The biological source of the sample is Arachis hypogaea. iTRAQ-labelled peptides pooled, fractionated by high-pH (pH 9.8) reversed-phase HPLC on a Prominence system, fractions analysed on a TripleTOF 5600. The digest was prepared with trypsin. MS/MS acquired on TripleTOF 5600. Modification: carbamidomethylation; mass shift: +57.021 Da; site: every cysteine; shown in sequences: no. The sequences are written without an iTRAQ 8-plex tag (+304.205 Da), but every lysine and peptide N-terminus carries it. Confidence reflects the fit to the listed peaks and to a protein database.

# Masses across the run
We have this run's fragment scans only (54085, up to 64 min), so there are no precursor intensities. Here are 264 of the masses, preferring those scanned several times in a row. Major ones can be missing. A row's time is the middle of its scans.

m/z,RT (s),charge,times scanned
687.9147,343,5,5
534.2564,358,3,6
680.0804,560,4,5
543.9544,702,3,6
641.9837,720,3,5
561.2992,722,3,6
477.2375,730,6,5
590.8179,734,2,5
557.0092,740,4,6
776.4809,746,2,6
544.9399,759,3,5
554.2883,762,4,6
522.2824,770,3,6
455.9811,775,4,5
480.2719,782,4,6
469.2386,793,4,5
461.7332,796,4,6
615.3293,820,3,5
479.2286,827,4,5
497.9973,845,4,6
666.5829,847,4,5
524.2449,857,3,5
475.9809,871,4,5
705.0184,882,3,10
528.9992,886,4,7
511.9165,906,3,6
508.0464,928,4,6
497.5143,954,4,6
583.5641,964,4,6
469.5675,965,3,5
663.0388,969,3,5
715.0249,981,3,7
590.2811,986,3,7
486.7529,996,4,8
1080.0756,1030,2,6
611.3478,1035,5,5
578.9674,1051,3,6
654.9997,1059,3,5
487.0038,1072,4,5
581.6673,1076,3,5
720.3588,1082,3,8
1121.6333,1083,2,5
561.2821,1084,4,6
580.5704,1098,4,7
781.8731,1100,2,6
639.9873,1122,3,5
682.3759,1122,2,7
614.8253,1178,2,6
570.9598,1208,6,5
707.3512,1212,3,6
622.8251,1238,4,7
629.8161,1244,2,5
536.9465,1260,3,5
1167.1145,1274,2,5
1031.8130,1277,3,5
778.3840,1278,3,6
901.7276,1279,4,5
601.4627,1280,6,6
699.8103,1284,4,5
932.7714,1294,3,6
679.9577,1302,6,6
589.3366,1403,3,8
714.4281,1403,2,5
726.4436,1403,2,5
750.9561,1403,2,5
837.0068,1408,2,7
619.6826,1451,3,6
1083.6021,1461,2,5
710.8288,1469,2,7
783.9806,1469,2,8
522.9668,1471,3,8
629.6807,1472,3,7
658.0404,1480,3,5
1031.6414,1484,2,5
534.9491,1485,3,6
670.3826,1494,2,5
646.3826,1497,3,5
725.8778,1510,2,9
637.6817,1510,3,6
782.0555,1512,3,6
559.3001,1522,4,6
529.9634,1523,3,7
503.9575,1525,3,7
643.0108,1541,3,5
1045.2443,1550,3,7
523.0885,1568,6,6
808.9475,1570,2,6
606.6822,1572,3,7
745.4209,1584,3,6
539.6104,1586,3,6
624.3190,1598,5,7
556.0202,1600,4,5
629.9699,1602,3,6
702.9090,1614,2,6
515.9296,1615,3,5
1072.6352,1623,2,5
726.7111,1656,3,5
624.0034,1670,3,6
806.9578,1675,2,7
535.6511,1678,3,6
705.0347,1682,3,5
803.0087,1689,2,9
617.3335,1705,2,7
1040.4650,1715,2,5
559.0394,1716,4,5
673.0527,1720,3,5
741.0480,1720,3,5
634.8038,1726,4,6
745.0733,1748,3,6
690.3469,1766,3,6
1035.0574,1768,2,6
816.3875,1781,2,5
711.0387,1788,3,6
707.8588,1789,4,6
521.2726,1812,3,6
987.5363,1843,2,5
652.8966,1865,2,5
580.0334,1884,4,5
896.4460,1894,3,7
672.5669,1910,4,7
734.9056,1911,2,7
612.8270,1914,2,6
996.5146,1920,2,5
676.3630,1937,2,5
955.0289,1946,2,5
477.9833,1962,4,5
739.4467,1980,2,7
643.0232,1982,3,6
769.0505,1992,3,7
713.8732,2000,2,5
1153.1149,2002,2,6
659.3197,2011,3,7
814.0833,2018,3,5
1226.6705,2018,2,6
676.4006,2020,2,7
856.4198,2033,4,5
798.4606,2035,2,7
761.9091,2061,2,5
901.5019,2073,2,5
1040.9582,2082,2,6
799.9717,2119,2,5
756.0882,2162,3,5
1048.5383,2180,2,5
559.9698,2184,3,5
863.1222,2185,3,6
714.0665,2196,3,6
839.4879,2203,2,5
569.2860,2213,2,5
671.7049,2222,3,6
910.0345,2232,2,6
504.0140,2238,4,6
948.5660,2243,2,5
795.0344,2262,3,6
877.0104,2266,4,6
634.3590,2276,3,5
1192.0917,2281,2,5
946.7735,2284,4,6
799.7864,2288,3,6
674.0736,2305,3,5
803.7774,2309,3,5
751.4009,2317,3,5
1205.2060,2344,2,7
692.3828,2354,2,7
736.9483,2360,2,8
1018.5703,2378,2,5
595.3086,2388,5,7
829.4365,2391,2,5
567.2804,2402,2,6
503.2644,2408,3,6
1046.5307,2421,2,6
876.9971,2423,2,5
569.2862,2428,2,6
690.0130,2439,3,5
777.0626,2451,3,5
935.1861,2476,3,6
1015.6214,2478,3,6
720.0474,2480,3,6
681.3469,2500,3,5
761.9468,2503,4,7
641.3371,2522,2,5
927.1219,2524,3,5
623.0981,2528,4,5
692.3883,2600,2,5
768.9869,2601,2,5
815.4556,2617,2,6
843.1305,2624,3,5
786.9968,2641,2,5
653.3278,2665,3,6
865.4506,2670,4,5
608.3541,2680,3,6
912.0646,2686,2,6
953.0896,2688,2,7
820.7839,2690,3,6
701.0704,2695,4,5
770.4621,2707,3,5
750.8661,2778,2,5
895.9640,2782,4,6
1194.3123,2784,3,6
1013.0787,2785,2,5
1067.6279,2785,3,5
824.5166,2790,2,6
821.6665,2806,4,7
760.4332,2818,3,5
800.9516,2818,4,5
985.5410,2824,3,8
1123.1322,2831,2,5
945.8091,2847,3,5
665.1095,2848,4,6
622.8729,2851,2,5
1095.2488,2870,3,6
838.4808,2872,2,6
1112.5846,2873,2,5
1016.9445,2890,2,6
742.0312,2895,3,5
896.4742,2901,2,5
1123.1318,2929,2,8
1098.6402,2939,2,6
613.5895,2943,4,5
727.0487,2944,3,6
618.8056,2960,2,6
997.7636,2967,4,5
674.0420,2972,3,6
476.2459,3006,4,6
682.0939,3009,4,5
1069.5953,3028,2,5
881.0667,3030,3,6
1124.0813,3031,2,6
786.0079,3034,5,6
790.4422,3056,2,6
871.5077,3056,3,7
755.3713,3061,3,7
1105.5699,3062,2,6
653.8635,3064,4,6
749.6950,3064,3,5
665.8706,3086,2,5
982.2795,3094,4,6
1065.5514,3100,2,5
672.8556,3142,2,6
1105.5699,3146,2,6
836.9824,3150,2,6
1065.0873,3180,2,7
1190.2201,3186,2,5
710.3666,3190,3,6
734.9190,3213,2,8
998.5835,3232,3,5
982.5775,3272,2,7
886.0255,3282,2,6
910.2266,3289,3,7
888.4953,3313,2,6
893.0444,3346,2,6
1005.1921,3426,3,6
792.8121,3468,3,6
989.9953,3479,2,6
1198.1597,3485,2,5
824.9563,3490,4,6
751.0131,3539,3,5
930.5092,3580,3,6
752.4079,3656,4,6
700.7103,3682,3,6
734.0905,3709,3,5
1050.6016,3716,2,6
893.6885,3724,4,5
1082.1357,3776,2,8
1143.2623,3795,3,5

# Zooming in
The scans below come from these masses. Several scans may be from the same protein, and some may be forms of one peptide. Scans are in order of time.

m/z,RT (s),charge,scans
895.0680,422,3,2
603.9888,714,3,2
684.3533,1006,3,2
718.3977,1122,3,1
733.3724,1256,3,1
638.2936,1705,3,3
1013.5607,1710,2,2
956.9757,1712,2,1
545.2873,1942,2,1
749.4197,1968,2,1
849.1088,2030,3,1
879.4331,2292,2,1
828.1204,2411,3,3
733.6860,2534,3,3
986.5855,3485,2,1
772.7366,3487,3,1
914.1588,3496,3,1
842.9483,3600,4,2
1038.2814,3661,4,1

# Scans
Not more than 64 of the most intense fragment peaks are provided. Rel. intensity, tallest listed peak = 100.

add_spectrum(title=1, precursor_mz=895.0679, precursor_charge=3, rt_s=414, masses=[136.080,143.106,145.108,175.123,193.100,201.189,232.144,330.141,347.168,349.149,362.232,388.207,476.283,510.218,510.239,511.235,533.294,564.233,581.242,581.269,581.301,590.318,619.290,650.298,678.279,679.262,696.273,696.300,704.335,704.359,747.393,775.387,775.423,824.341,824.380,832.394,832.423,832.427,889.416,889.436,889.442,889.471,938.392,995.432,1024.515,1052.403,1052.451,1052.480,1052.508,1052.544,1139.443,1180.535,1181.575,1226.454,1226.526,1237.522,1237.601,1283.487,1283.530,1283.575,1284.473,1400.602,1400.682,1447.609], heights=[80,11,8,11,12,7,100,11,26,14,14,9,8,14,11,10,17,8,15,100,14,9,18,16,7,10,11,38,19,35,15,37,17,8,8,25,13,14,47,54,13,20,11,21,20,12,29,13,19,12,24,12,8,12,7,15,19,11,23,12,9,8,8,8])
Peak identities: [(232.144, "y2"), (330.141, "y3-NH3"), (347.168, "y3"), (349.149, "int. GYQ"), (362.232, "b1"), (476.283, "b3"), (510.239, "y4"), (533.294, "b4"), (564.233, "y5-NH3"), (581.269, "y5"), (590.318, "b5"), (678.279, "y6-H2O"), (679.262, "y6-NH3"), (696.300, "y6"), (704.359, "b7"), (775.387, "b8"), (824.341, "y7"), (832.423, "b9"), (889.442, "b10"), (938.392, "y8"), (995.432, "y9"), (1024.515, "a11"), (1052.451, "y10"), (1052.508, "b11"), (1226.526, "y12"), (1237.601, "b13"), (1283.530, "y13")]
Potential peptides: {"GGGGGGGAGGYQGYGSSGGNQN(+0.98)AYDGR": "98%"}
Source protein: RRM domain-containing protein (Ahy_A09g043050, A0A445BHD0)

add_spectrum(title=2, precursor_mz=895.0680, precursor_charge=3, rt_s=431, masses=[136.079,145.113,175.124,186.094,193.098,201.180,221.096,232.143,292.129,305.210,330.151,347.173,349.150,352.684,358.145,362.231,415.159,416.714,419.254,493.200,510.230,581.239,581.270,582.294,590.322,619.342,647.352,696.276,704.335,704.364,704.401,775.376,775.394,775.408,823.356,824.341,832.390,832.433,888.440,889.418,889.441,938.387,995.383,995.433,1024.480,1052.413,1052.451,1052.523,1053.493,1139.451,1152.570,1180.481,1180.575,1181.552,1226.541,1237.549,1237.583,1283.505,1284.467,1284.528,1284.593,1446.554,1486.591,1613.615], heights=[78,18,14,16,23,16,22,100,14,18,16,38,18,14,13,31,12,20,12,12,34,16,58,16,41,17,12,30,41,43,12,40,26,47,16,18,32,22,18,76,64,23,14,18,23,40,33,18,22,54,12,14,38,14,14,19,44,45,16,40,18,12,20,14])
The same precursor as scan 1 and at about the same time. Recurring here: that scan's y3, y4, y5, y7, y8, y9, y10 and y13.
Peak identities: [(232.143, "y2"), (292.129, "int. YQ"), (347.173, "y3"), (349.150, "int. GYQ"), (362.231, "b1"), (415.159, "int. GNQN(+0.98)"), (419.254, "b2"), (493.200, "y4-NH3"), (510.230, "y4"), (581.270, "y5"), (590.322, "b5"), (647.352, "b6"), (704.364, "b7"), (775.394, "b8"), (824.341, "y7"), (832.433, "b9"), (889.441, "b10"), (938.387, "y8"), (995.433, "y9"), (1052.451, "y10"), (1052.523, "b11"), (1139.451, "y11"), (1152.570, "a12"), (1180.575, "b12"), (1237.583, "b13"), (1283.505, "y13"), (1486.591, "y15-NH3")]
Potential peptides: {"GGGGGGGAGGYQGYGSSGGNQN(+0.98)AYDGR": "90%"}
Source protein: RRM domain-containing protein (Ahy_A09g043050, A0A445BHD0)

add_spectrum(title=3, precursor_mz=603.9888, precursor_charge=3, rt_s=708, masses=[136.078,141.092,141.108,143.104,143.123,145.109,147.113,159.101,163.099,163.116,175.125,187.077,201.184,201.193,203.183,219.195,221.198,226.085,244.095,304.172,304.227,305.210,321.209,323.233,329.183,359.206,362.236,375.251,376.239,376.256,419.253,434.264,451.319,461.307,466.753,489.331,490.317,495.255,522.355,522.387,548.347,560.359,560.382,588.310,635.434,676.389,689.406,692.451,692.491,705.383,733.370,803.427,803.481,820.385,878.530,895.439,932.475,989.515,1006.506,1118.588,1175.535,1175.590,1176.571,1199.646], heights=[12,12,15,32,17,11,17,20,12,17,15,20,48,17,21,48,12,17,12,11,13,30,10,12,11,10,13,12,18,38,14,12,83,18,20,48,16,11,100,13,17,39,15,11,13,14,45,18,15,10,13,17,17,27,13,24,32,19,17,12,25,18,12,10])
Peak identities: [(359.206, "y3"), (362.236, "b1"), (461.307, "b2"), (548.347, "b3"), (676.389, "b4"), (733.370, "y6"), (1006.506, "y9")]
Potential peptides: {"GVSQQSVSTWSSPR": "75%", "something unlisted": "25%"}
Source protein: C3H1-type domain-containing protein (Ahy_A01g002501, A0A445EQT6), if the peptide is right

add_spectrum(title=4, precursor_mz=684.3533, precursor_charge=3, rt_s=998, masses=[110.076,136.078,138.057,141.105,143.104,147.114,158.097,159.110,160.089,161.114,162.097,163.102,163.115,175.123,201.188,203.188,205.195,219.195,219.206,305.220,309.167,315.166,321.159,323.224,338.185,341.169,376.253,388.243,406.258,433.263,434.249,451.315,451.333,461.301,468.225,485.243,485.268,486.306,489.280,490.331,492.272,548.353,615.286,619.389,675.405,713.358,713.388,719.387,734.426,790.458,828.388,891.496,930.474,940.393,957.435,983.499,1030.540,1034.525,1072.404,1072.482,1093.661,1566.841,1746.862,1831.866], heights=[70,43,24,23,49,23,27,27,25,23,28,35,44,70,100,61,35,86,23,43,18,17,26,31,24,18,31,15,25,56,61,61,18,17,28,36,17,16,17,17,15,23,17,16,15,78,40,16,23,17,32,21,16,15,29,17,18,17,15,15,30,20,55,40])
Peak identities: [(136.078, "Y immonium"), (321.159, "y2-NH3"), (338.185, "y2"), (406.258, "a1"), (434.249, "b1"), (468.225, "y3-NH3"), (485.243, "y3"), (490.331, "b3++"), (713.358, "y5"), (790.458, "int. LKDE"), (828.388, "y6"), (930.474, "b10-NH3++"), (940.393, "y7-NH3"), (957.435, "y7"), (1566.841, "b8")]
Potential peptides: {"ELKDEDVEFYR": "99%"}
Source protein: methionine--tRNA ligase (Ahy_A03g016141, A0A445E2D4)

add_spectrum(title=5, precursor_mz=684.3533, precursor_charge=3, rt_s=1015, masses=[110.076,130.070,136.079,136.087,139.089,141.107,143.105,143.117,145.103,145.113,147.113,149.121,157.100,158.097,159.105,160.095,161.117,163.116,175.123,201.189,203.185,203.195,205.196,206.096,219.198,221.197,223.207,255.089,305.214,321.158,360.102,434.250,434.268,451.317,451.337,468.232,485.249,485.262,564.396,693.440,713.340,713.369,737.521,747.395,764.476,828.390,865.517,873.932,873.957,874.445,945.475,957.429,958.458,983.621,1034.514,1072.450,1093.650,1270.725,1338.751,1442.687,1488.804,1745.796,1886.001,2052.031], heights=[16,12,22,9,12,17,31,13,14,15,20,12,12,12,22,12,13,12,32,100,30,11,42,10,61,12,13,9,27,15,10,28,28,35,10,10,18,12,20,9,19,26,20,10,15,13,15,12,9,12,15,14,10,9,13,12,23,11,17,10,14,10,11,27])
The same precursor as scan 4 and at about the same time. The peaks in common include that scan's b1, y3, y5, y6 and y7.
Peak identities: [(305.214, "whole tag"), (321.158, "y2-NH3"), (434.250, "b1"), (468.232, "y3-NH3"), (485.249, "y3"), (713.369, "y5"), (828.390, "y6"), (957.429, "y7"), (1072.450, "y8"), (1338.751, "b6")]
Potential peptides: {"ELKDEDVEFYR": "90%"}
Source protein: methionine--tRNA ligase (Ahy_A03g016141, A0A445E2D4)

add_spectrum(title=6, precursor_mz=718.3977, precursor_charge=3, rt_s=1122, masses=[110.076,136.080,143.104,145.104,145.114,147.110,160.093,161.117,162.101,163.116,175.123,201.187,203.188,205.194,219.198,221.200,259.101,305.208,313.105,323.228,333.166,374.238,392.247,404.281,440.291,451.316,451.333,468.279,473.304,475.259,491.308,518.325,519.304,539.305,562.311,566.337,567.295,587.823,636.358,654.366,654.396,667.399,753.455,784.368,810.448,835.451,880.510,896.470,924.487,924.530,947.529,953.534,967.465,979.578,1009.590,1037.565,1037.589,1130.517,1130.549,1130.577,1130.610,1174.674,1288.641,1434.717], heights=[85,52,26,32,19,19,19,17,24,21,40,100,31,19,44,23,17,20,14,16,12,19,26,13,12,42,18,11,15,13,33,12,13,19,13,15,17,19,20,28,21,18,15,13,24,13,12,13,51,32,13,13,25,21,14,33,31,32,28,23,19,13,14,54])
Peak identities: [(392.247, "b1"), (451.316, "y1"), (473.304, "b2-H2O"), (491.308, "b2"), (566.337, "y2"), (587.823, "b8++"), (636.358, "b3-H2O"), (654.366, "b3"), (667.399, "y3"), (753.455, "b4"), (880.510, "y5"), (979.578, "y6"), (1037.589, "b7"), (1174.674, "b8")]
Potential peptides: {"SVYVGNIHVNVTDK": "99%"}
Source protein: RRM domain-containing protein (Ahy_A08g040722, A0A445C092)

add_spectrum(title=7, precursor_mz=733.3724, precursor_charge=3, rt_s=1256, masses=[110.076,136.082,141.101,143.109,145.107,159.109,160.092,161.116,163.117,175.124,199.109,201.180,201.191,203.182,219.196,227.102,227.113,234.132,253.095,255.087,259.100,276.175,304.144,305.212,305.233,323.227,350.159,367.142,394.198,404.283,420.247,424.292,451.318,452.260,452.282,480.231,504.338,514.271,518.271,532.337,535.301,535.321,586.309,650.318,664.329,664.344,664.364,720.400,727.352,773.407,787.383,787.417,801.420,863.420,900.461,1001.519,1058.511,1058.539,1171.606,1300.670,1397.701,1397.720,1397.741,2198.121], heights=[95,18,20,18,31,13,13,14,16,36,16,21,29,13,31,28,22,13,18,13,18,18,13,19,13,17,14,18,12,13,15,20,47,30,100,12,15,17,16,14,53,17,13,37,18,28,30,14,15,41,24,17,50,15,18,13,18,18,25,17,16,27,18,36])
Peak identities: [(305.212, "whole tag"), (394.198, "y6++"), (424.292, "a1"), (452.282, "b1"), (514.271, "b6++"), (518.271, "y4-NH3"), (535.301, "y4"), (586.309, "y10++"), (650.318, "y5"), (664.364, "b3"), (787.383, "y6"), (801.420, "b4"), (900.461, "y7"), (1001.519, "y8"), (1058.539, "y9"), (1171.606, "y10"), (1300.670, "y11"), (1397.720, "y12"), (2198.121, "p")]
Potential peptides: {"FPDHPEIGTLHDNFVR": "99%"}
Source protein: Long-chain-fatty-acid--CoA ligase (Ahy_B05g078614, A0A444Z7I1)

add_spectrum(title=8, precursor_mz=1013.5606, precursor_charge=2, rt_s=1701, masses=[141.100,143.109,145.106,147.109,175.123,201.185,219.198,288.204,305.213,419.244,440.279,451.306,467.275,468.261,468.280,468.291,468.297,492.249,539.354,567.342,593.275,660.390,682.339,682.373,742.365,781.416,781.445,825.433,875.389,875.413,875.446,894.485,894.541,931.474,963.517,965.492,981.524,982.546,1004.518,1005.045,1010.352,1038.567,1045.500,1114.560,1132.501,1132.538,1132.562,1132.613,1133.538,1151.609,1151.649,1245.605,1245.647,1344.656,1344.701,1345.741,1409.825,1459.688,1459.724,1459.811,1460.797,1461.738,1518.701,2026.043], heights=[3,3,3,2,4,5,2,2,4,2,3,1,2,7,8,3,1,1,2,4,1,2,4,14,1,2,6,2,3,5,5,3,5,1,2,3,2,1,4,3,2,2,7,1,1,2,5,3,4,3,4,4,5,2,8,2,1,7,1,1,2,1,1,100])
Peak identities: [(305.213, "whole tag"), (440.279, "a1"), (468.280, "b1"), (492.249, "y4"), (539.354, "a2"), (567.342, "b2"), (682.373, "b3"), (781.445, "b4"), (875.413, "y8"), (894.541, "b5"), (1004.518, "p-H2O++"), (1005.045, "p-NH3++"), (1038.567, "b7"), (1114.560, "y11-H2O"), (1132.562, "y11"), (1151.649, "b8"), (1245.647, "y12"), (1344.701, "y13"), (1459.724, "y14")]
Potential peptides: {"YVDVISGLPANTSTER": "99%"}
Source protein: Abscisic acid receptor (Ahy_B01g051485, A0A445ALZ2)

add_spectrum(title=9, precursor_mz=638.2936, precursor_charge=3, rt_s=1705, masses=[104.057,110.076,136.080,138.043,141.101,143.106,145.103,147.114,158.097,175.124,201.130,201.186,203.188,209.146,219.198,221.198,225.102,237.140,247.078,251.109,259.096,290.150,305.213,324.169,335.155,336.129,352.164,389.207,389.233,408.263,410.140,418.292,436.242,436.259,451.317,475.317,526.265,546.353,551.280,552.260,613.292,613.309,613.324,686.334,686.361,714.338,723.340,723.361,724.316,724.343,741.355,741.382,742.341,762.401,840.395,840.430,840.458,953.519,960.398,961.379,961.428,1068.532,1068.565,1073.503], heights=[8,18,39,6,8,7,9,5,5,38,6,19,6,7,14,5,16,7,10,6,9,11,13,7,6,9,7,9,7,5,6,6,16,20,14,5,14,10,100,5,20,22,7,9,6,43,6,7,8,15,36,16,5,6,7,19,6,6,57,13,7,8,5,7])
Peak identities: [(290.150, "y2"), (305.213, "whole tag"), (324.169, "int. SHV"), (352.164, "int. HVD"), (389.207, "y3"), (408.263, "a1"), (410.140, "int. DYM"), (436.259, "b1"), (526.265, "y4"), (551.280, "b2"), (613.309, "y5"), (686.361, "a3"), (714.338, "b3"), (723.361, "y6-H2O"), (724.343, "y6-NH3"), (741.355, "y6"), (840.430, "y7"), (953.519, "y8"), (960.398, "b5"), (1068.532, "y9"), (1073.503, "b6")]
Potential peptides: {"MDYMDLVQSHVDR": "99%"}
Source protein: Glucose-1-phosphate adenylyltransferase (Ahy_A03g016516, A0A445E3G2)

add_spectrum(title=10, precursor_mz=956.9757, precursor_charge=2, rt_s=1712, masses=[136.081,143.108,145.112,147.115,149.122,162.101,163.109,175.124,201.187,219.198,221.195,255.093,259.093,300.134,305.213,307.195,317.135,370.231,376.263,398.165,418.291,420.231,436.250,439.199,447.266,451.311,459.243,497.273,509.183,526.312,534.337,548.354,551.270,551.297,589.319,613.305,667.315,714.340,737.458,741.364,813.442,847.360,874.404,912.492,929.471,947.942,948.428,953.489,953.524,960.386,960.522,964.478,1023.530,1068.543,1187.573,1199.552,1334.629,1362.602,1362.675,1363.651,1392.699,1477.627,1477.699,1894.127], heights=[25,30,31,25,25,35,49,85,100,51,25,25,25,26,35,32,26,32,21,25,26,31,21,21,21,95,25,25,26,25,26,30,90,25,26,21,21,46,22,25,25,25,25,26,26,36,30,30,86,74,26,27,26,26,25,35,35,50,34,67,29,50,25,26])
Same neutral mass as scan 9, at another charge and at about the same time. Shared peaks include scan 9's b1, b2, b3, y5, y6, y8 and y9.
Peak identities: [(305.213, "whole tag"), (436.250, "b1"), (551.270, "b2"), (613.305, "y5"), (714.340, "b3"), (741.364, "y6"), (947.942, "p-H2O++"), (953.524, "y8"), (1068.543, "y9"), (1477.699, "y12")]
Potential peptides: {"MDYMDLVQSHVDR": "99%"}
Source protein: Glucose-1-phosphate adenylyltransferase (Ahy_A03g016516, A0A445E3G2)

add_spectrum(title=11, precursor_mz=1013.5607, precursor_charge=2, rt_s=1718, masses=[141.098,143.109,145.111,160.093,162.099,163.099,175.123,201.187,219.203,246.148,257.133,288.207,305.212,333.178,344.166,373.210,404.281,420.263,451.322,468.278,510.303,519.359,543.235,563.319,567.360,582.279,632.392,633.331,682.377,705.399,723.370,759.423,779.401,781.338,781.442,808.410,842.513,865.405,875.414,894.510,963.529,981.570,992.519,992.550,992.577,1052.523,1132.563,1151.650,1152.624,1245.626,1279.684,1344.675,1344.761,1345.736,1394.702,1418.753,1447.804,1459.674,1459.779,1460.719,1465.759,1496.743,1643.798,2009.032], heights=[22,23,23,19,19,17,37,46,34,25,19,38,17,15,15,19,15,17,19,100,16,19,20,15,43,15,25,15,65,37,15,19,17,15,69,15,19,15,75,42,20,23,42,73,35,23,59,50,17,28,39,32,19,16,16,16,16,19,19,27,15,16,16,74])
Same precursor as scan 8 and at about the same time. Recurring here: that scan's b1, b3, b4, b8, y8, y11 and y12.
Peak identities: [(305.212, "whole tag"), (468.278, "b1"), (682.377, "b3"), (781.442, "b4"), (875.414, "y8"), (894.510, "b5"), (963.529, "b6-H2O"), (981.570, "b6"), (1132.563, "y11"), (1151.650, "b8"), (1245.626, "y12")]
Potential peptides: {"YVDVISGLPANTSTER": "90%"}
Source protein: Abscisic acid receptor (Ahy_B01g051485, A0A445ALZ2)

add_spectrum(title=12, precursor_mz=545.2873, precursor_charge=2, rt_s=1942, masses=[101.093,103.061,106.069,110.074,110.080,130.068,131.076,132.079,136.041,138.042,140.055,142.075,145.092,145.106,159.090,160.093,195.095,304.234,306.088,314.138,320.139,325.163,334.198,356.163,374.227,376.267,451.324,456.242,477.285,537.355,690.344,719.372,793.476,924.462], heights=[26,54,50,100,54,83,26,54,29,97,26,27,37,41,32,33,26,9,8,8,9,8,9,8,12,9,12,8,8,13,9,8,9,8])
Peak identities: -
Potential peptides: unidentified

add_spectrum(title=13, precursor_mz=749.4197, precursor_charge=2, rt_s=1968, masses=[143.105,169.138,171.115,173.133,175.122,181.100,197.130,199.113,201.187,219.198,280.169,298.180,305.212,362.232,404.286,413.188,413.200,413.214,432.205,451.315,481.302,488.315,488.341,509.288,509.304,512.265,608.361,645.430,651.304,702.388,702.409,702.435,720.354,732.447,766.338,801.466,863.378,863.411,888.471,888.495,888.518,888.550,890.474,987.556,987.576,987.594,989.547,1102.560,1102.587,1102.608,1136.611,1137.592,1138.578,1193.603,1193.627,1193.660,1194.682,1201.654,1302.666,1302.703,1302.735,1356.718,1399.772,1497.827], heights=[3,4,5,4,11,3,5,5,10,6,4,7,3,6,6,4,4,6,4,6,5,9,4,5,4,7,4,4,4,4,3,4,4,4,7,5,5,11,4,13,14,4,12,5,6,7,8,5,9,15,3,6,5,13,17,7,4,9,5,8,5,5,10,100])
Peak identities: [(175.122, "y1"), (305.212, "whole tag"), (362.232, "b1"), (481.302, "a2"), (509.304, "b2"), (608.361, "b3"), (890.474, "y9"), (989.547, "y10"), (1136.611, "y11"), (1193.627, "b10-NH3")]
Potential peptides: {"GFVGLGGFGNIR": "90%"}
Source protein: CYTH domain-containing protein (Ahy_A01g001287, A0A445EMM1)

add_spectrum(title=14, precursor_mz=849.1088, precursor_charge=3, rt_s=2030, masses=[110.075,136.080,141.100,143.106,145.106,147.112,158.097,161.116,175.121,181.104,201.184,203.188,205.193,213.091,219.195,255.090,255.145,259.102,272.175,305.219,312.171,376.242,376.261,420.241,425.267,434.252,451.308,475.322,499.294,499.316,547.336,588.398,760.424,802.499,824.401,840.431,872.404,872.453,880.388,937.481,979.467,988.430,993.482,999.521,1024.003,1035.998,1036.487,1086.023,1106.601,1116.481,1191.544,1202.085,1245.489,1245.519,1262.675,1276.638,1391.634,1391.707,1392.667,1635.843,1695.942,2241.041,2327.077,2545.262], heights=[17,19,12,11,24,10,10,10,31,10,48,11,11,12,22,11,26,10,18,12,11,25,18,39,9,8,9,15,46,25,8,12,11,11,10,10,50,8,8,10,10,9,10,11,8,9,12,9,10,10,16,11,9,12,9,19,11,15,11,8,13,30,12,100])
Peak identities: [(175.121, "y1"), (255.145, "y2-NH3"), (272.175, "y2"), (376.242, "b1"), (475.322, "b2"), (499.294, "y4"), (588.398, "b3"), (802.499, "b5"), (872.404, "y7"), (979.467, "y17++"), (1024.003, "b16++"), (1035.998, "y18++"), (1116.481, "y9"), (1245.519, "y10")]
Potential peptides: {"AVLVDGVSRVEEDEEDLNPR": "99%"}
Source protein: CYTH domain-containing protein (Ahy_A01g001287, A0A445EMM1)

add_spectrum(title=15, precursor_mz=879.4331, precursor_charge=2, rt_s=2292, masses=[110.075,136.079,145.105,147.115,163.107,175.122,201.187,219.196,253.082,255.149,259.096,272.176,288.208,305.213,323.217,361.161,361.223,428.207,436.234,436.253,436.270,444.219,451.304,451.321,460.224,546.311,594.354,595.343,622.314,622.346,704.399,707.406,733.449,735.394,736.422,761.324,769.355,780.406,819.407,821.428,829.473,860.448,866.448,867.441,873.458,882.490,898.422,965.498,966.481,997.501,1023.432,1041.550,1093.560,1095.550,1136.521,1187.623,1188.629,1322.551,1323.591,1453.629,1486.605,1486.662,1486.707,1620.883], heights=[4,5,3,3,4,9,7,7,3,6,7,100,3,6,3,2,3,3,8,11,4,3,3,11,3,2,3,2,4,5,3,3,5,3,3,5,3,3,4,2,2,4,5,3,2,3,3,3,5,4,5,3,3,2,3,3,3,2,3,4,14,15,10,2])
Peak identities: [(175.122, "y1"), (255.149, "y2-NH3"), (272.176, "y2"), (305.213, "whole tag"), (436.253, "b1"), (444.219, "y4"), (882.490, "b4"), (997.501, "b5"), (1023.432, "y9"), (1136.521, "y10"), (1486.662, "b10")]
Potential peptides: {"MWIFDTTDGDPR": "99%"}
Source protein: Uncharacterized protein (Ahy_A01g004771, A0A445EX65)

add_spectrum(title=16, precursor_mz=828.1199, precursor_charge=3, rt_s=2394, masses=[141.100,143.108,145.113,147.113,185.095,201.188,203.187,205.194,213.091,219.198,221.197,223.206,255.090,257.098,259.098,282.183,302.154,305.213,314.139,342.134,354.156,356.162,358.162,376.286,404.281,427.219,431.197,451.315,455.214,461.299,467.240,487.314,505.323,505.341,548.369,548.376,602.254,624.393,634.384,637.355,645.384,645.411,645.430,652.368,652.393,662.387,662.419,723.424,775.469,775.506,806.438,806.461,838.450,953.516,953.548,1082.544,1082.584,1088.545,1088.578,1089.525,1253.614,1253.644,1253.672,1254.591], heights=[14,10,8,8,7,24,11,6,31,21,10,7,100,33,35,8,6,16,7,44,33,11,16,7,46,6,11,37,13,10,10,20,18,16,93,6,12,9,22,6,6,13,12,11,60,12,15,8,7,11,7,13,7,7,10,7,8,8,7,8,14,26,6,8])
Peak identities: [(305.213, "whole tag"), (358.162, "int. DEL"), (376.286, "a1"), (404.281, "b1"), (451.315, "y1"), (455.214, "int. PDEL"), (487.314, "b2-H2O"), (505.323, "b2"), (548.369, "y2"), (602.254, "int. PGFEGN"), (624.393, "a3"), (634.384, "b3-H2O"), (645.384, "y3-NH3"), (652.393, "b3"), (662.419, "y3"), (775.506, "y4"), (806.461, "b5"), (953.548, "b6"), (1082.584, "b7"), (1253.644, "b9")]
Potential peptides: {"VTFPGFEGNPDELLNPK": "99%"}
Source protein: methionine--tRNA ligase (Ahy_A03g016141, A0A445E2D4)

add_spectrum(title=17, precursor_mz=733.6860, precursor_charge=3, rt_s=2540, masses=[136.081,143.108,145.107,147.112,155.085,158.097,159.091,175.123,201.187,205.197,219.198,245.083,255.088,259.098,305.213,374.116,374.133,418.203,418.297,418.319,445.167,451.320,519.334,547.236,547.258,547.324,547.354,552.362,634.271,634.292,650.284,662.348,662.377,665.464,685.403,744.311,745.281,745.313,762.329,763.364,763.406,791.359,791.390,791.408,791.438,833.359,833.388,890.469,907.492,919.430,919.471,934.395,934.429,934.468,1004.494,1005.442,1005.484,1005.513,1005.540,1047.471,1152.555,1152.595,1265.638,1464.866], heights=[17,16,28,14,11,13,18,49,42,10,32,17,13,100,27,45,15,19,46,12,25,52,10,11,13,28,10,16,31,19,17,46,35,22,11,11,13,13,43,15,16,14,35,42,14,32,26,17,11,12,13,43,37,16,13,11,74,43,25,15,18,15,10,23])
Peak identities: [(305.213, "whole tag"), (418.203, "y3"), (418.297, "b1"), (519.334, "a2"), (547.258, "y4"), (634.271, "y5"), (662.377, "b3"), (745.313, "y6-NH3"), (762.329, "y6"), (791.408, "b4"), (833.388, "y7"), (890.469, "b5"), (934.429, "y8"), (1005.513, "b6"), (1152.555, "b7"), (1265.638, "b8")]
Potential peptides: {"LEDEVDFLTAQSEQDR": "99%"}
Source protein: Major facilitator superfamily (MFS) profile domain-containing protein (Ahy_B10g102284, A0A444X1N4)

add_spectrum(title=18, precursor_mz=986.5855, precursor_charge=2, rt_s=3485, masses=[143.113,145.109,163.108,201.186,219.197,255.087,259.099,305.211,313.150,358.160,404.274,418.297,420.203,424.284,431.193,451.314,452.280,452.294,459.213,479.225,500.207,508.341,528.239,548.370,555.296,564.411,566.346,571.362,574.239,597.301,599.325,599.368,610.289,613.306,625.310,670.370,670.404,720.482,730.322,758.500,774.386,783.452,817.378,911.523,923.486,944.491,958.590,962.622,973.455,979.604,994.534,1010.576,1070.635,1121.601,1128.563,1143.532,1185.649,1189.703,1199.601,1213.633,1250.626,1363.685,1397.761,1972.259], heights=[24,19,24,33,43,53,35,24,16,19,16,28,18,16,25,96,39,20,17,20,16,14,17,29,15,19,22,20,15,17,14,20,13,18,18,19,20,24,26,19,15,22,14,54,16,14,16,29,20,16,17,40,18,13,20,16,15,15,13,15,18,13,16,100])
Peak identities: [(305.211, "whole tag"), (424.284, "a1"), (451.314, "y1"), (452.280, "b1"), (564.411, "y2"), (571.362, "a2"), (720.482, "y4"), (911.523, "b5"), (962.622, "y6")]
Potential peptides: {"FFALQVLEGVIK": "99%"}
Source protein: methionine--tRNA ligase (Ahy_A03g016141, A0A445E2D4)

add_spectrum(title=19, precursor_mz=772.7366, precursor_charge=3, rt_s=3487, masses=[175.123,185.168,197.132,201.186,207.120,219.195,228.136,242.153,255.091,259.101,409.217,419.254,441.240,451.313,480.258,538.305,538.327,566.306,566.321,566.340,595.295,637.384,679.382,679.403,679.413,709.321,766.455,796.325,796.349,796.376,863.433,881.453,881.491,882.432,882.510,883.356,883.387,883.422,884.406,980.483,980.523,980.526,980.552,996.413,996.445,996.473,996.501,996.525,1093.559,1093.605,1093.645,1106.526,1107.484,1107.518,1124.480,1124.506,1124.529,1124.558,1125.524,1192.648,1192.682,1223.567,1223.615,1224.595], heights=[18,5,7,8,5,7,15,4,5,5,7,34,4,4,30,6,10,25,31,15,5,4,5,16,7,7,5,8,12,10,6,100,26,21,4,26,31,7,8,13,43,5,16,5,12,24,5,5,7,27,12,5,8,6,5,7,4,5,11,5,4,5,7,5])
Peak identities: [(228.136, "int. VQ"), (409.217, "y3"), (419.254, "b1"), (480.258, "y4"), (538.327, "a2"), (566.321, "b2"), (595.295, "y5"), (679.413, "b3"), (709.321, "y6"), (766.455, "b4"), (796.349, "y7"), (881.453, "b5"), (883.387, "y8"), (980.526, "b6"), (996.473, "y9"), (1093.605, "b7"), (1106.526, "y10-H2O"), (1107.518, "y10-NH3"), (1124.529, "y10"), (1192.682, "b8"), (1223.615, "y11")]
Potential peptides: {"NFISDVIVQLSSNDASFR": "99%"}
Source protein: methionine--tRNA ligase (Ahy_A03g016141, A0A445E2D4)

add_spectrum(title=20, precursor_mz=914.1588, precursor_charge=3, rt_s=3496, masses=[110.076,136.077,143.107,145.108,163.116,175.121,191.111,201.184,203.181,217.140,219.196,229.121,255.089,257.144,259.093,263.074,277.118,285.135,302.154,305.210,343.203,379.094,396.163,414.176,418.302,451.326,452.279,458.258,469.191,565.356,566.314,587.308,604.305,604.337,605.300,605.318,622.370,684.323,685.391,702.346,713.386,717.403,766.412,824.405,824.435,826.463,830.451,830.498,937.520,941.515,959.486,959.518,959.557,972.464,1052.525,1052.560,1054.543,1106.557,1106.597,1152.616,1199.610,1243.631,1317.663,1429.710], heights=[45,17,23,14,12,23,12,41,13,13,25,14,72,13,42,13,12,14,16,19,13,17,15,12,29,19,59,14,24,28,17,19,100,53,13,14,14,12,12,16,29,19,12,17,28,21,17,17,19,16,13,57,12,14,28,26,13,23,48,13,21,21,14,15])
Peak identities: [(175.121, "y1"), (305.210, "whole tag"), (396.163, "int. HFE-H2O"), (414.176, "int. HFE"), (452.279, "b1"), (565.356, "b2"), (604.305, "y6"), (717.403, "y7"), (824.435, "b5"), (830.498, "y8"), (937.520, "b6"), (941.515, "y9-H2O"), (959.518, "y9"), (1052.560, "b7"), (1106.597, "y10"), (1199.610, "b8"), (1243.631, "y11")]
Potential peptides: {"FLGSDIDFLGQHFELIPFGAGR": "99%"}
Source protein: Cytochrome P450 (Ahy_A02g006399, A0A445E9J6)

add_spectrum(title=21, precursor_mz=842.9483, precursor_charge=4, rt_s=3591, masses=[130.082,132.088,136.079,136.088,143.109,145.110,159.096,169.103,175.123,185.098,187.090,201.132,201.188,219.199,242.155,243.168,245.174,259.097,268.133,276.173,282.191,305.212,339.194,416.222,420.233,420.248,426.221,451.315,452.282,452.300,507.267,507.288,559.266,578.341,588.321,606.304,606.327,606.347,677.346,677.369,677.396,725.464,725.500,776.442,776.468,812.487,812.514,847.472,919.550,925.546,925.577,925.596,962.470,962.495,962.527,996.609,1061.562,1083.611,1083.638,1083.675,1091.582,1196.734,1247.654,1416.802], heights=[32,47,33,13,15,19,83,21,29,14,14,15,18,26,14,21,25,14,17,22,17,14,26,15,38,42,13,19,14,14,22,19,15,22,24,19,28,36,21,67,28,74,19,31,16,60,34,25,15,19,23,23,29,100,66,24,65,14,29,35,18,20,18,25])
Peak identities: [(305.212, "whole tag"), (420.233, "b1"), (452.282, "int. PLQL"), (507.267, "b2"), (578.341, "a3"), (588.321, "b3-H2O"), (606.347, "b3"), (677.369, "b4"), (725.464, "y6"), (776.442, "b5"), (812.487, "y7"), (847.472, "b6"), (925.577, "y8"), (962.495, "b7"), (996.609, "y9"), (1061.562, "b8"), (1083.638, "y10"), (1196.734, "y11"), (1247.654, "b9"), (1416.802, "y13")]
Potential peptides: {"DSVAVADVWPSTSAFDGYLSALSPLQLVR": "99%"}
Source protein: TBCC domain-containing protein 1 (Ahy_A06g026663, A0A445CL94)

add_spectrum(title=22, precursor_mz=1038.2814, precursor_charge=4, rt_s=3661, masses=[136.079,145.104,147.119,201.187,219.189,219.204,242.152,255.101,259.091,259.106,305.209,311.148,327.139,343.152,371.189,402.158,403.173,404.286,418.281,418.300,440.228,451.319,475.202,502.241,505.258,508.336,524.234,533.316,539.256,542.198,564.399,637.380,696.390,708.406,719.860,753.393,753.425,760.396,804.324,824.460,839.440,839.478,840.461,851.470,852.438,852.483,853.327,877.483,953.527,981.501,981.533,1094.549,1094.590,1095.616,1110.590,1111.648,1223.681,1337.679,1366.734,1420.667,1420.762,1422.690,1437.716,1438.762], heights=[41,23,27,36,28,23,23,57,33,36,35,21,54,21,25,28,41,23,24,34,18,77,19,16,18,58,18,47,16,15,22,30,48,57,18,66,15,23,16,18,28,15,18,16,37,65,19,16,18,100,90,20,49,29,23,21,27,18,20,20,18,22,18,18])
Peak identities: [(305.209, "whole tag"), (371.189, "int. ELQ"), (418.300, "b1"), (451.319, "y1"), (508.336, "y2"), (533.316, "b2"), (637.380, "y3"), (696.390, "b3"), (708.406, "y4"), (852.483, "b5"), (953.527, "a6"), (981.533, "b6"), (1094.590, "b7"), (1223.681, "y9"), (1337.679, "b9"), (1438.762, "b10")]
Potential peptides: {"LDYGVELQDTVMMGADYYQTEAEIASLMAEGK": "90%"}
Source protein: a variant or close relative of Glucose-1-phosphate adenylyltransferase (Ahy_A03g016516, A0A445E3G2)

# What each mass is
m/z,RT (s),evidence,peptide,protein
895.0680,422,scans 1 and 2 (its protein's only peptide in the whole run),GGGGGGGAGGYQGYGSSGGNQN(+0.98)AYDGR,RRM domain-containing protein (A0A445BHD0) (rests on one peptide)
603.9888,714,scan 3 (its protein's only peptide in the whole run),GVSQQSVSTWSSPR (uncertain),"C3H1-type domain-containing protein (A0A445EQT6), if the peptide is right (rests on one peptide)"
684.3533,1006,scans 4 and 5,ELKDEDVEFYR,methionine--tRNA ligase (A0A445E2D4)
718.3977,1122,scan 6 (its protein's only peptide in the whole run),SVYVGNIHVNVTDK,RRM domain-containing protein (A0A445C092) (rests on one peptide)
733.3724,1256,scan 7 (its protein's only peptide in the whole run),FPDHPEIGTLHDNFVR,Long-chain-fatty-acid--CoA ligase (A0A444Z7I1) (rests on one peptide)
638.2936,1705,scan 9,MDYMDLVQSHVDR,Glucose-1-phosphate adenylyltransferase (A0A445E3G2)
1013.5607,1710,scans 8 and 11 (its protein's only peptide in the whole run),YVDVISGLPANTSTER,Abscisic acid receptor (A0A445ALZ2) (rests on one peptide)
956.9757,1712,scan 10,MDYMDLVQSHVDR,Glucose-1-phosphate adenylyltransferase (A0A445E3G2)
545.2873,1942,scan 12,unlabelled,-
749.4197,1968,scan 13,GFVGLGGFGNIR,CYTH domain-containing protein (A0A445EMM1)
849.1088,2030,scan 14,AVLVDGVSRVEEDEEDLNPR,CYTH domain-containing protein (A0A445EMM1)
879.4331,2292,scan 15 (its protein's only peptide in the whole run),MWIFDTTDGDPR,Uncharacterized protein (A0A445EX65) (rests on one peptide)
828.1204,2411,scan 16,VTFPGFEGNPDELLNPK,methionine--tRNA ligase (A0A445E2D4)
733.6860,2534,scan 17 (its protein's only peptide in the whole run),LEDEVDFLTAQSEQDR,Major facilitator superfamily (MFS) profile domain-containing protein (A0A444X1N4) (rests on one peptide)
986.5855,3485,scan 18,FFALQVLEGVIK,methionine--tRNA ligase (A0A445E2D4)
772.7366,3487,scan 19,NFISDVIVQLSSNDASFR,methionine--tRNA ligase (A0A445E2D4)
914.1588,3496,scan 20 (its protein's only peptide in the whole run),FLGSDIDFLGQHFELIPFGAGR,Cytochrome P450 (A0A445E9J6) (rests on one peptide)
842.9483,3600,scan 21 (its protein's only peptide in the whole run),DSVAVADVWPSTSAFDGYLSALSPLQLVR,TBCC domain-containing protein 1 (A0A445CL94) (rests on one peptide)
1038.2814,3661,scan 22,LDYGVELQDTVMMGADYYQTEAEIASLMAEGK,a variant or close relative of Glucose-1-phosphate adenylyltransferase (A0A445E3G2)

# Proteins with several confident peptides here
- Scans 4, 5, 16, 18 and 19: 4 peptides of methionine--tRNA ligase (Ahy_A03g016141, A0A445E2D4). These scans cover residues 633-643, 849-865, 1015-1026 and 1042-1059 of its 2009 residues.
- Scans 9, 10 and 22: 2 peptides of Glucose-1-phosphate adenylyltransferase (Ahy_A03g016516, A0A445E3G2) or of its close relatives.
- Scans 13 and 14: 2 peptides of CYTH domain-containing protein (Ahy_A01g001287, A0A445EMM1). These scans cover residues 70-89 and 123-134 of its 201 residues.